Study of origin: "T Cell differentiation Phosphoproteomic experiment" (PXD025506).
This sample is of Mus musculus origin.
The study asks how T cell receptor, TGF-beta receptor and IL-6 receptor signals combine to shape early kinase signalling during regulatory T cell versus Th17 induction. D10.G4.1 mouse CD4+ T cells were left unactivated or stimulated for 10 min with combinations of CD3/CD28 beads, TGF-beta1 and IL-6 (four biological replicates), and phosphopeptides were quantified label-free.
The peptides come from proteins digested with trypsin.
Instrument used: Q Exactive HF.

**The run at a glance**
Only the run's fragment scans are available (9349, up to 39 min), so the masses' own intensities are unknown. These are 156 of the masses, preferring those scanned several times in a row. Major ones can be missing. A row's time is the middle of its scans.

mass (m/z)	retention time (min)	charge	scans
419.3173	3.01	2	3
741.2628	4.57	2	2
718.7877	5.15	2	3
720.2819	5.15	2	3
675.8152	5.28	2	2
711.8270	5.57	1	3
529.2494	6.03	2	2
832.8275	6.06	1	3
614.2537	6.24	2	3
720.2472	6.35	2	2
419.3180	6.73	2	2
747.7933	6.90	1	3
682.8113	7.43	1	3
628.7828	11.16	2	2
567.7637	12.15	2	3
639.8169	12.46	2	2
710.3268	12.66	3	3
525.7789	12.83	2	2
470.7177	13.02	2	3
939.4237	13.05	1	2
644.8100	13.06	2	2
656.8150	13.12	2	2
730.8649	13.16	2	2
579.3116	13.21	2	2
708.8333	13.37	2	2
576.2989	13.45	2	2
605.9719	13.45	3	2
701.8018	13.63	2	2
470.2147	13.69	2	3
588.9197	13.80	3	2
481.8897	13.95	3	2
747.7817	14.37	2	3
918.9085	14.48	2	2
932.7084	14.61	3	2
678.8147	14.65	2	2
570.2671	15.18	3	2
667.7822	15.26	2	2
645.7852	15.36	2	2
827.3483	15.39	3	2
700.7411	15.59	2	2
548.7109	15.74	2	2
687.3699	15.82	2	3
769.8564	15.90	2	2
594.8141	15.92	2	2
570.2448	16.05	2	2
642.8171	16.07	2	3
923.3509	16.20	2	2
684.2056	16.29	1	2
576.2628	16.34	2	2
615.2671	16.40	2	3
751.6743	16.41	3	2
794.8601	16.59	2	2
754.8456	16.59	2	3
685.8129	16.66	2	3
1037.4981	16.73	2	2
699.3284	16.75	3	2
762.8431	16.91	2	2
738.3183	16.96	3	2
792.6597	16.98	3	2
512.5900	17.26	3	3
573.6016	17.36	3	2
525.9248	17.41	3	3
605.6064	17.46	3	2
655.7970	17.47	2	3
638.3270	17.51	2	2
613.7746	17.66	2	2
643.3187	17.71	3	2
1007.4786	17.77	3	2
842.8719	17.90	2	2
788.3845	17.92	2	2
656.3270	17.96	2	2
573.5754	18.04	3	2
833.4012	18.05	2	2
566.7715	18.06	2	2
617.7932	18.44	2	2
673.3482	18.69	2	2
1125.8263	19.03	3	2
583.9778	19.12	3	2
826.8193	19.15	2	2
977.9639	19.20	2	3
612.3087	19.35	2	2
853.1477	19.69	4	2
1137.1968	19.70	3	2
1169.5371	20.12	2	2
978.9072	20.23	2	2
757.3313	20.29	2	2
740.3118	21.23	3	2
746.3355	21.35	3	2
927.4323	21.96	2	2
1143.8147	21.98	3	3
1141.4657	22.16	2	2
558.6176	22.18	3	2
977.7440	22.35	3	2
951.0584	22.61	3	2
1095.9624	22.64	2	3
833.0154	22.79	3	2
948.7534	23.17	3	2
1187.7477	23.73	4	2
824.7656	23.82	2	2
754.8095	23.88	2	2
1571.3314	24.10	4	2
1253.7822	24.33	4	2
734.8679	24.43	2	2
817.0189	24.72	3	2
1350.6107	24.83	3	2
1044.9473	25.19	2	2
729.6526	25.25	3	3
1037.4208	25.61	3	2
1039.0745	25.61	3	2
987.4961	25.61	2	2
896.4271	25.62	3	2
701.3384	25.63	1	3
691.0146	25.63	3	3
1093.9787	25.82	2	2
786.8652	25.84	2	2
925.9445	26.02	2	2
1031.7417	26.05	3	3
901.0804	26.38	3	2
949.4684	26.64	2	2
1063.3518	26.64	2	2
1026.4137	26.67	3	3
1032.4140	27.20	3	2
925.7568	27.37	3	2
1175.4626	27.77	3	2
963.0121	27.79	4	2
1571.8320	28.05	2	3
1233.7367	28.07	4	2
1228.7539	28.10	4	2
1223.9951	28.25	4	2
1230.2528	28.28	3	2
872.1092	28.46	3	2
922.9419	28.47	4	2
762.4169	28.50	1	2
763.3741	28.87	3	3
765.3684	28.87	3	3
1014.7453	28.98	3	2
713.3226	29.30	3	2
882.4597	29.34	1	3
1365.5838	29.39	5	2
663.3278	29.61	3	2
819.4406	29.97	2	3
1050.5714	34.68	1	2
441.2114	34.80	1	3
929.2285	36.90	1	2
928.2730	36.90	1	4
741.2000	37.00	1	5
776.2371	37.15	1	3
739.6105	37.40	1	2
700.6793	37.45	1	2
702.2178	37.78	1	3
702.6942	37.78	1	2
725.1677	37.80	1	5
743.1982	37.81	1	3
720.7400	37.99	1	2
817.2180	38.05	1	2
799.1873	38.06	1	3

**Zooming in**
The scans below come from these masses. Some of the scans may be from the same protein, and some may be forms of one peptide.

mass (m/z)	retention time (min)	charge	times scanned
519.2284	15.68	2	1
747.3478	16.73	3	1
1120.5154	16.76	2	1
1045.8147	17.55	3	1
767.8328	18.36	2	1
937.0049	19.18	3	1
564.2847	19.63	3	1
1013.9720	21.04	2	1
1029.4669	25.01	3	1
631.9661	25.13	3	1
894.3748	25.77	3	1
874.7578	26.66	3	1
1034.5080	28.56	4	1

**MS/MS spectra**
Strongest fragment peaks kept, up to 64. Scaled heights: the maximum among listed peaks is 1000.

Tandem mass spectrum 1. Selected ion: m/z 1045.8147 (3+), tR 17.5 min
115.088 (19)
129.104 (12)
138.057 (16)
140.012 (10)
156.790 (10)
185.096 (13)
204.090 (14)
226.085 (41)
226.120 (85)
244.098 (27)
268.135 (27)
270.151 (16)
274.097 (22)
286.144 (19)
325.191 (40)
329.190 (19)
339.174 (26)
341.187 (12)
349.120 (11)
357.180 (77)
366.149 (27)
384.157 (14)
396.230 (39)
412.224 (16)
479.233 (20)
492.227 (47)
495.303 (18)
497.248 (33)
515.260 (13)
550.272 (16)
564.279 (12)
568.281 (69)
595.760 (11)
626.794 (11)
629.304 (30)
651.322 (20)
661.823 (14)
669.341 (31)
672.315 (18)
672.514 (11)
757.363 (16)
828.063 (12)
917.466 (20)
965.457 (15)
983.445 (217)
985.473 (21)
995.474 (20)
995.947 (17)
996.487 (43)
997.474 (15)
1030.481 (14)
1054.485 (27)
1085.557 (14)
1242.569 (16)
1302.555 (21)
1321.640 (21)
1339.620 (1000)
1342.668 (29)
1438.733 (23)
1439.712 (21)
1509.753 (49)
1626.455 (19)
Matched peaks: y4 (492.227), y6 (757.363), y8 (983.445), y9 (1054.485), y11 (1242.569), y12 (1339.620), y17^2 (917.466), y1-18 (129.104), y18-18^2 (965.457), b3-98 (244.098), b4-98 (357.180), int PQ (226.120), int PST (286.144), int PQV (325.191)
Candidates, best first:
* SSS(ph)LSAATSSQTNPQVAVPSTAPEQHSEEK (10%)
* SS(ph)SLSAATSSQTNPQVAVPSTAPEQHSEEK (10%)
* S(ph)SSLSAATSSQTNPQVAVPSTAPEQHSEEK (10%)
* SSSLSAATS(ph)SQTNPQVAVPSTAPEQHSEEK (5%)
* something unlisted (65%)
Protein: Rho guanine nucleotide exchange factor 6 (Arhgef6, Q8K4I3), if the peptide is right

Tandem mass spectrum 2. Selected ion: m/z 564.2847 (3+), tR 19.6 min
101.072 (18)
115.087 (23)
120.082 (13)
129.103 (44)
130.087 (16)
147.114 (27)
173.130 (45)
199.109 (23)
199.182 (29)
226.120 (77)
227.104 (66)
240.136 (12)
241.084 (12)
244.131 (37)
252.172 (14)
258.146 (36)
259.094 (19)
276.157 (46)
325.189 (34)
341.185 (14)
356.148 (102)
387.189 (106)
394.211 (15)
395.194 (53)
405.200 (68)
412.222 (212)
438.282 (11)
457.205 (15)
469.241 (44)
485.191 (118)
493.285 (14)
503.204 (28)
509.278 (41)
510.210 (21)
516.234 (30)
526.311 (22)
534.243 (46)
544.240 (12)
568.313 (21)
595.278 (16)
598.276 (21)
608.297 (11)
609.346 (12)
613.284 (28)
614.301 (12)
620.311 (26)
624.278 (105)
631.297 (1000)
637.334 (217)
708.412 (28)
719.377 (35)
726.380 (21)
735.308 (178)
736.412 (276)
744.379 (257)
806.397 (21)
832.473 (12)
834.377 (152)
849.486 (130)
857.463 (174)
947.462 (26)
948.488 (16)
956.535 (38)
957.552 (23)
Matched peaks: y1 (147.114), y2 (276.157), y3 (405.200), y4 (534.243), y5 (631.297), y6 (744.379), y7 (857.463), y8 (956.535), b2 (244.131), b6 (735.308), b7 (834.377), b8 (947.462), y1-18 (129.103), y1-17 (130.087), y2-18 (258.146), y3-18 (387.189), y4-18 (516.234), y5-18 (613.284), b2-18 (226.120), b2-17 (227.104), b4-98 (412.222), b5-98 (509.278), b6-98 (637.334), b8-98 (849.486), int EE-18 (241.084), int EE (259.094), int VPQ (325.189), int PEE (356.148), int PEEE (485.191), imm Q (101.072)
Candidates, best first:
* KDS(ph)VPQVLLPEEEK (99%)
Protein: Rho guanine nucleotide exchange factor 6 (Arhgef6, Q8K4I3)

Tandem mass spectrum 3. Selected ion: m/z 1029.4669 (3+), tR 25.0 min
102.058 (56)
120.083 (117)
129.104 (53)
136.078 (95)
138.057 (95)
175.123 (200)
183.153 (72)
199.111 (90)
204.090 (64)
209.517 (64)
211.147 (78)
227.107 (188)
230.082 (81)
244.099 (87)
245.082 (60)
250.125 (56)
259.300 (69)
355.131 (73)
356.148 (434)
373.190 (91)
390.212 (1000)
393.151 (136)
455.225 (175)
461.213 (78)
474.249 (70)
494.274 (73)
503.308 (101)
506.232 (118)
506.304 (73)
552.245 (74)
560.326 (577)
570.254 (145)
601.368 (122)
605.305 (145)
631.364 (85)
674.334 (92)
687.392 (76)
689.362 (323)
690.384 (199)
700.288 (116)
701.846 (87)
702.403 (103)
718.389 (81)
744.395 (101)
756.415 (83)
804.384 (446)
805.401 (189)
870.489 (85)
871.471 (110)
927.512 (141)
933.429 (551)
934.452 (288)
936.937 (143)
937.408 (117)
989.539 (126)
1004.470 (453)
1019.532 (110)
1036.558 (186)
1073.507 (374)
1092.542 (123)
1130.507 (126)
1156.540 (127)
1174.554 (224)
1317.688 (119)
Matched peaks: y1 (175.123), y3 (390.212), y5 (560.326), y6 (689.362), y7 (804.384), y8 (933.429), y9 (1004.470), b5 (605.305), b6 (718.389), y3-17 (373.190), y10-98 (1073.507), y11-98 (1174.554), a6 (690.384), int PEE (356.148), imm Y (136.078)
Candidates, best first:
* VLDNYLTSPLPEEVDETS(ph)AEDEGISQR (80%)
* VLDNYLTSPLPEEVDET(ph)SAEDEGISQR (5%)
* something unlisted (15%)
Protein: Chloride intracellular channel protein 1 (Clic1, Q9Z1Q5)

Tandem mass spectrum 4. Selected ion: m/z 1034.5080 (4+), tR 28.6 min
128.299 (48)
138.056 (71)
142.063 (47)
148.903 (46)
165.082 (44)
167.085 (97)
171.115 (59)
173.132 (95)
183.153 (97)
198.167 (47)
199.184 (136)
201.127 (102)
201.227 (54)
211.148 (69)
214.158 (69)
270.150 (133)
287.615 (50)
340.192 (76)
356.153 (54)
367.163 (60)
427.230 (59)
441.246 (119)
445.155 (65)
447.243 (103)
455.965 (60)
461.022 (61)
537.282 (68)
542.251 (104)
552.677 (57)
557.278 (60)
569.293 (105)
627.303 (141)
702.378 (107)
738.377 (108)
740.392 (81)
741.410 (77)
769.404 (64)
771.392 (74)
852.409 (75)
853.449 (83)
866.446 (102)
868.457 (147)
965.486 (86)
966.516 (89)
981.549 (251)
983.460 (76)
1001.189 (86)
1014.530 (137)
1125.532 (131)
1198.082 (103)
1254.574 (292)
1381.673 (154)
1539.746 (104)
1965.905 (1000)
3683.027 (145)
Matched peaks: y3 (447.243), y5 (738.377), y6 (852.409), y7 (965.486), y8 (1125.532), y9 (1254.574), y16 (1965.905), y16^2 (983.460), y20^2 (1198.082), a2 (199.184), int PTA (270.150), int PLE (340.192), int PLESD (542.251), int PTLEEG (627.303)
Candidates, best first:
* IIPTLEEGLQLPS(ph)PTATSQLPLESDAVEC(cam)LNYQHYK (50%)
* IIPT(ph)LEEGLQLPSPTATSQLPLESDAVEC(cam)LNYQHYK (5%)
* something unlisted (45%)
Protein: Heterogeneous nuclear ribonucleoprotein K (Hnrnpk, P61979), if the peptide is right

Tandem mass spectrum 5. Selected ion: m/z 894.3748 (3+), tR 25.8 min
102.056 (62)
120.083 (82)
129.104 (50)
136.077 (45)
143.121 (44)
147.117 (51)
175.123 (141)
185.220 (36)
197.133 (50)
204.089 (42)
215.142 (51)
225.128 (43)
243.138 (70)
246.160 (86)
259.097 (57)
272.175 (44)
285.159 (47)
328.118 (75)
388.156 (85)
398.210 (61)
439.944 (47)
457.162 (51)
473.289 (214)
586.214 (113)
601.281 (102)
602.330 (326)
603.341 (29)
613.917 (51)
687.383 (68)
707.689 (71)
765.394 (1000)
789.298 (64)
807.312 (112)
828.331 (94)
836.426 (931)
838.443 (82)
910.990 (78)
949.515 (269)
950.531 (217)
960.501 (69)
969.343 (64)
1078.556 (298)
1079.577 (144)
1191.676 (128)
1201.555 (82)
Matched peaks: y1 (175.123), y2 (246.160), y4 (473.289), y5 (602.330), y6 (765.394), y7 (836.426), y8 (949.515), y9 (1078.556), b2 (259.097), b3-18 (388.156), b7-98 (807.312), a1 (102.056), int PDD (328.118), int PDDE (457.162), imm F (120.083), imm Y (136.077)
Candidates, best first:
* EEFAS(ph)TC(cam)PDDEEIELAYEQVAR (50%)
* EEFAST(ph)C(cam)PDDEEIELAYEQVAR (35%)
Protein: Chloride intracellular channel protein 1 (Clic1, Q9Z1Q5)

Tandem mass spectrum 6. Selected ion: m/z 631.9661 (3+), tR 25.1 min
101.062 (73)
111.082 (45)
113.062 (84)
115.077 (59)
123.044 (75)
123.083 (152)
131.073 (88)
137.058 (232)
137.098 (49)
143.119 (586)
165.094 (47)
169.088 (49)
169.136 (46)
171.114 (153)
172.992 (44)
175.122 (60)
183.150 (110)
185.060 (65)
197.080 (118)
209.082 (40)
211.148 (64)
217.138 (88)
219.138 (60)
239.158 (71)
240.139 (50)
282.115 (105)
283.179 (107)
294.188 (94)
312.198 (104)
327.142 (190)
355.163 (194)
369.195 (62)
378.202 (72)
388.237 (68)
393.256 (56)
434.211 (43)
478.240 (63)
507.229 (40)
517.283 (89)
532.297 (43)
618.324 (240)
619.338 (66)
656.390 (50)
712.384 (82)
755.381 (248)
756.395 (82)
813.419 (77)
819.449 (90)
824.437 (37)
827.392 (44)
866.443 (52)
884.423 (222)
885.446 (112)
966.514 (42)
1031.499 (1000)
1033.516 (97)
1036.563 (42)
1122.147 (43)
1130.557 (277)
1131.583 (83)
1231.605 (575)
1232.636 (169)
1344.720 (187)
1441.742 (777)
Matched peaks: y1 (175.122), y4 (388.237), y6 (618.324), y7 (755.381), y8 (884.423), y9 (1031.499), y10 (1130.557), y11 (1231.605), y13 (1441.742), b2 (171.114), y7-18^2 (369.195), y13-18^2 (712.384), b3-98 (240.139), b4-98 (355.163), a2 (143.119)
Candidates, best first:
* GIS(ph)DPLTVFEHTEAAAR (98%)
Protein: Alkyldihydroxyacetonephosphate synthase, peroxisomal (Agps, Q8C0I1)

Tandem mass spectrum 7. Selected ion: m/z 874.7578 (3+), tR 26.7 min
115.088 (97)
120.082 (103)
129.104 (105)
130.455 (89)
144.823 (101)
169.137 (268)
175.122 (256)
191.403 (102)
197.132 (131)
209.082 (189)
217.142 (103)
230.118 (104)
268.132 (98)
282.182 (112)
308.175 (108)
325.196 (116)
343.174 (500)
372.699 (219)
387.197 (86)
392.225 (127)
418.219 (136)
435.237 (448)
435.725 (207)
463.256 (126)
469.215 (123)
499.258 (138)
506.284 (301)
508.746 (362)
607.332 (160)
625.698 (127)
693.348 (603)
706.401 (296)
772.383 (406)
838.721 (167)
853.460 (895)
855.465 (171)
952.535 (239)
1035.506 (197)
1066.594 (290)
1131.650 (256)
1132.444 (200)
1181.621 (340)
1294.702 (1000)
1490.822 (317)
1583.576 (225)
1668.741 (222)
Matched peaks: y1 (175.122), y3 (435.237), y4 (506.284), y6 (706.401), y7 (853.460), y8 (952.535), y9 (1066.594), y10 (1181.621), y11 (1294.702), y13 (1490.822), b3 (343.174), b10 (1132.444), y7-18^2 (418.219), b7-98 (693.348), int PV-28 (169.137), int PV (197.132), int LAP (282.182), imm F (120.082)
Candidates, best first:
* DARPPSS(ph)PPM(ox)PVIDNVFSLAPYR (70%)
* DARPPS(ph)SPPM(ox)PVIDNVFSLAPYR (20%)
Protein: Uncharacterized protein C15orf39 homolog (Q3TEI4)

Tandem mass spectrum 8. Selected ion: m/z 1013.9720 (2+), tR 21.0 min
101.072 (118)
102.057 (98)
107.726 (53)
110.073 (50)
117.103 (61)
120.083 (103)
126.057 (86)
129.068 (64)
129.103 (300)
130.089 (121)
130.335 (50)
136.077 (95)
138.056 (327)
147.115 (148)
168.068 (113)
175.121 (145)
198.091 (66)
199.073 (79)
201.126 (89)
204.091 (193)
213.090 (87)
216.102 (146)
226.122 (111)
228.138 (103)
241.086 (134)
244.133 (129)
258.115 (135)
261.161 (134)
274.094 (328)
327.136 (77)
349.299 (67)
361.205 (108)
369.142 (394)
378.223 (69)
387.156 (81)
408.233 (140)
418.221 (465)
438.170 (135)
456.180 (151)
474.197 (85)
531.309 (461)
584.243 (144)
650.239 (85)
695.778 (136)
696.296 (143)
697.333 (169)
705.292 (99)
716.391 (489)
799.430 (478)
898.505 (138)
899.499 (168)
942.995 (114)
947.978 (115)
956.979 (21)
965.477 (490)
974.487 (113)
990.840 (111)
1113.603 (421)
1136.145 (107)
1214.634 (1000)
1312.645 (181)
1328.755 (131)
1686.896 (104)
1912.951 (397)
Matched peaks: y1 (175.121), y2 (361.205), y3 (418.221), y4 (531.309), y6 (716.391), b3 (387.156), y7-98 (799.430), y8-98 (898.505), y10-98 (1113.603), y11-98 (1214.634), b2-18 (241.086), b3-18 (369.142), b4-18 (456.180), b5-18 (584.243), a1 (102.057), imm Q (101.072)
Candidates, best first:
* EEQSQITSQVT(ph)GQIGWR (98%)
Protein: AP-2 complex subunit mu (Ap2m1, P84091)

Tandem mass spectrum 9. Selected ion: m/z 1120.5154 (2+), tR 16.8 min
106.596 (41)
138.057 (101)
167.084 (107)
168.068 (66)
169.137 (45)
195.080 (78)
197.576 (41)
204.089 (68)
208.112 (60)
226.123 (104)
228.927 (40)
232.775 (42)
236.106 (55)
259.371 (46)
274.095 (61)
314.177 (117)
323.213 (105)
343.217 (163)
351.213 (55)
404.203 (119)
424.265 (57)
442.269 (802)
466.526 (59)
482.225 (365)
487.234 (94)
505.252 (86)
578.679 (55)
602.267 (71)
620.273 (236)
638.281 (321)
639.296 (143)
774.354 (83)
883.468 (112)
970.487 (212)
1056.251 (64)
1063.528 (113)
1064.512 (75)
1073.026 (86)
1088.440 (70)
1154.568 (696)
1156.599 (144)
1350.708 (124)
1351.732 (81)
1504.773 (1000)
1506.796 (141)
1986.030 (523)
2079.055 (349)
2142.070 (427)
Matched peaks: y4 (442.269), y8 (883.468), y9 (970.487), y11 (1154.568), y13 (1350.708), y15 (1504.773), y20 (1986.030), y4-18 (424.265), b7-98 (638.281), int PPATD (482.225)
Candidates, best first:
* SS(ph)PPATDPGPVPSSPSQEPPTK (45%)
* S(ph)SPPATDPGPVPSSPSQEPPTK (35%)
* SSPPAT(ph)DPGPVPSSPSQEPPTK (10%)
Protein: UBX domain-containing protein 1 (Ubxn1, Q922Y1)

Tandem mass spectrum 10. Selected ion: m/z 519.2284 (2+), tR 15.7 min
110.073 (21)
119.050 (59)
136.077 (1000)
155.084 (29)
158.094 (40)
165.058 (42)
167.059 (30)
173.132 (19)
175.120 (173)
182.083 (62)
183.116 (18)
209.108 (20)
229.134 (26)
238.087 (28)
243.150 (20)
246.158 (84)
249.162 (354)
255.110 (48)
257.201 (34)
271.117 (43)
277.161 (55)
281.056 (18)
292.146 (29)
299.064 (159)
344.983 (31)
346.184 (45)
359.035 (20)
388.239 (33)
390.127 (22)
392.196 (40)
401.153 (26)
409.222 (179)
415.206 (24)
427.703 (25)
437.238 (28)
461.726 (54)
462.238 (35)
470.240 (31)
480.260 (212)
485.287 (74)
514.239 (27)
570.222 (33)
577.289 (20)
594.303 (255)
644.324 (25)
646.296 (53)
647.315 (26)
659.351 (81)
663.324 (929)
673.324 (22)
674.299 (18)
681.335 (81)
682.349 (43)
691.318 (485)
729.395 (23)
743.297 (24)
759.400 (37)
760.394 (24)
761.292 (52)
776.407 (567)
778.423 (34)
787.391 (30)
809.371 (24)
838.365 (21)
Matched peaks: y1 (175.120), y2 (246.158), y3 (409.222), y4 (480.260), y5 (594.303), y1-17 (158.094), y3-17 (392.196), y6-98 (663.324), y6-18 (743.297), y7-98 (776.407), a2 (249.162), p-98^2 (470.240), imm Y (136.077)
Candidates, best first:
* YLS(ph)NAYAR (99%)
Protein: Chloride intracellular channel protein 1 (Clic1, Q9Z1Q5)

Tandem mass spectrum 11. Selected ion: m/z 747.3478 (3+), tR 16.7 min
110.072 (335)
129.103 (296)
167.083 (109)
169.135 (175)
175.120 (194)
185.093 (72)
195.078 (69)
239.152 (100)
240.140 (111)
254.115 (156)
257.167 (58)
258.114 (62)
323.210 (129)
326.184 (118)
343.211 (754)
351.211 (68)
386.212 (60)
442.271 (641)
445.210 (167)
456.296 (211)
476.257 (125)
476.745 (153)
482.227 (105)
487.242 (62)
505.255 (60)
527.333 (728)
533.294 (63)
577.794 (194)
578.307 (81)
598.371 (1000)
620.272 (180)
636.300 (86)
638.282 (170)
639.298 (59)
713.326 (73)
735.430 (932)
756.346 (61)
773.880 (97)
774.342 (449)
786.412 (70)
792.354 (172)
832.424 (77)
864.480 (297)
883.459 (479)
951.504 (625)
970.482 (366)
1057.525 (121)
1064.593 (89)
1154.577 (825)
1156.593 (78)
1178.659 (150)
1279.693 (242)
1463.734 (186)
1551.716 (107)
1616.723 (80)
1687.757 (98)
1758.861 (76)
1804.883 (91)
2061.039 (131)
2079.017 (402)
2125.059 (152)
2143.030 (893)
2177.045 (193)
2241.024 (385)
Matched peaks: y4 (442.271), y7 (786.412), y8 (883.459), y10 (1057.525), y11 (1154.577), y11^2 (577.794), y1-18 (129.103), y9-18^2 (476.745), b3-98 (254.115), b7-98 (638.282), b9-98 (792.354), int PPATD (482.227), int PSQEPP (636.300)
Candidates, best first:
* SS(ph)PPATDPGPVPSSPSQEPPTK (45%)
* S(ph)SPPATDPGPVPSSPSQEPPTK (25%)
* SSPPAT(ph)DPGPVPSSPSQEPPTK (20%)
Protein: UBX domain-containing protein 1 (Ubxn1, Q922Y1)

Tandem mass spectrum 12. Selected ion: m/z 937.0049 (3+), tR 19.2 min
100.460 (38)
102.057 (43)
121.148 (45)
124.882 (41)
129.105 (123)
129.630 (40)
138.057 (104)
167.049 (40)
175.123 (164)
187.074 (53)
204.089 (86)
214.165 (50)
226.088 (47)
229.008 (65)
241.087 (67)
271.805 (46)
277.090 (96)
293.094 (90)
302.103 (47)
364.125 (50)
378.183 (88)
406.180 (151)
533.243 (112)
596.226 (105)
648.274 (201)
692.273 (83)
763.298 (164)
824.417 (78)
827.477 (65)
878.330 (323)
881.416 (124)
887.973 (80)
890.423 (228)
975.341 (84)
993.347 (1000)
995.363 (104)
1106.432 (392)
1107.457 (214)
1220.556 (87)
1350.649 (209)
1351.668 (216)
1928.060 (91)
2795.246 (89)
Matched peaks: y6 (763.298), y8 (993.347), y9 (1106.432), b2 (277.090), y8-18 (975.341)
Candidates, best first:
* M(ox)ES(ph)EAGADDSAEEGDLLDDDDNEDR (40%)
* M(ox)ESEAGADDS(ph)AEEGDLLDDDDNEDR (20%)
* something unlisted (40%)
Protein: Heterogeneous nuclear ribonucleoproteins C1/C2 (Hnrnpc, Q9Z204), if the peptide is right

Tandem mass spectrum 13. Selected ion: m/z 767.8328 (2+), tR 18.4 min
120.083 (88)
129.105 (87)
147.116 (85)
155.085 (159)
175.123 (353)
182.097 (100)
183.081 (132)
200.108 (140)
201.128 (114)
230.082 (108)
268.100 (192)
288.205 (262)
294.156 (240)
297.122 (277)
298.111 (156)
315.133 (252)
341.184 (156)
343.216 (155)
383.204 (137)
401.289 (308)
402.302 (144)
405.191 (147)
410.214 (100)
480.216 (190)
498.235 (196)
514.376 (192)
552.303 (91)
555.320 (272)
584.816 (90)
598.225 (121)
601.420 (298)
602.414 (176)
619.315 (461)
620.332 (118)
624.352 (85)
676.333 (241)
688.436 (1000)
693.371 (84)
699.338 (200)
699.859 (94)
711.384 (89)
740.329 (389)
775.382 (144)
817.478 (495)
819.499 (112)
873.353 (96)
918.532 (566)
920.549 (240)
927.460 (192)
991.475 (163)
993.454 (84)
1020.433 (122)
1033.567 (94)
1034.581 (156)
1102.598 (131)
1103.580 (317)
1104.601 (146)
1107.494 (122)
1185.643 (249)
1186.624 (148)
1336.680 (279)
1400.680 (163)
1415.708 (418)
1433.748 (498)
Matched peaks: y1 (147.116), y5 (619.315), y7 (873.353), b3 (315.133), b3-18 (297.122), imm F (120.083)
Candidates, best first:
* QADLSFSS(ph)PVEM(ox)K (45%)
* QADLSFS(ph)SPVEM(ox)K (30%)
* QADLS(ph)FSSPVEM(ox)K (10%)
Protein: Heterogeneous nuclear ribonucleoproteins C1/C2 (Hnrnpc, Q9Z204)

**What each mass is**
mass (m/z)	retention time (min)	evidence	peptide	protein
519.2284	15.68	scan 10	YLS(ph)NAYAR	Clic1
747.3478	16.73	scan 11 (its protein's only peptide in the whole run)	SS(ph)PPATDPGPVPSSPSQEPPTK (site uncertain)	Ubxn1 (rests on one peptide)
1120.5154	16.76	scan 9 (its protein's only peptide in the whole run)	SS(ph)PPATDPGPVPSSPSQEPPTK (site uncertain)	Ubxn1 (rests on one peptide)
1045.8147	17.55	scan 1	SSS(ph)LSAATSSQTNPQVAVPSTAPEQHSEEK (only a guess)	Arhgef6, if the peptide is right
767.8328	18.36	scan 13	QADLSFSS(ph)PVEM(ox)K (site uncertain)	Hnrnpc
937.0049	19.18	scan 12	M(ox)ES(ph)EAGADDSAEEGDLLDDDDNEDR (only a guess)	Hnrnpc, if the peptide is right
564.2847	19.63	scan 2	KDS(ph)VPQVLLPEEEK	Arhgef6
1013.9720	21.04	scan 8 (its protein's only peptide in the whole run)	EEQSQITSQVT(ph)GQIGWR	Ap2m1 (rests on one peptide)
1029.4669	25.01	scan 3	VLDNYLTSPLPEEVDETS(ph)AEDEGISQR (site uncertain)	Clic1
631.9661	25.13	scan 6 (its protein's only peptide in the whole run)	GIS(ph)DPLTVFEHTEAAAR	Agps (rests on one peptide)
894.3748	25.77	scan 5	EEFAS(ph)TC(cam)PDDEEIELAYEQVAR (site uncertain)	Clic1
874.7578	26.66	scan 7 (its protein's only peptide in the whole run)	DARPPSS(ph)PPM(ox)PVIDNVFSLAPYR (site uncertain)	Uncharacterized protein C15orf39 homolog (Q3TEI4) (rests on one peptide)
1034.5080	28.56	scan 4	IIPTLEEGLQLPS(ph)PTATSQLPLESDAVEC(cam)LNYQHYK (only a guess)	Hnrnpk, if the peptide is right

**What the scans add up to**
- Scans 3, 5 and 10: 3 peptides of Chloride intracellular channel protein 1 (Clic1, Q9Z1Q5). These scans cover residues 139-165 and 209-238 of its 241 residues.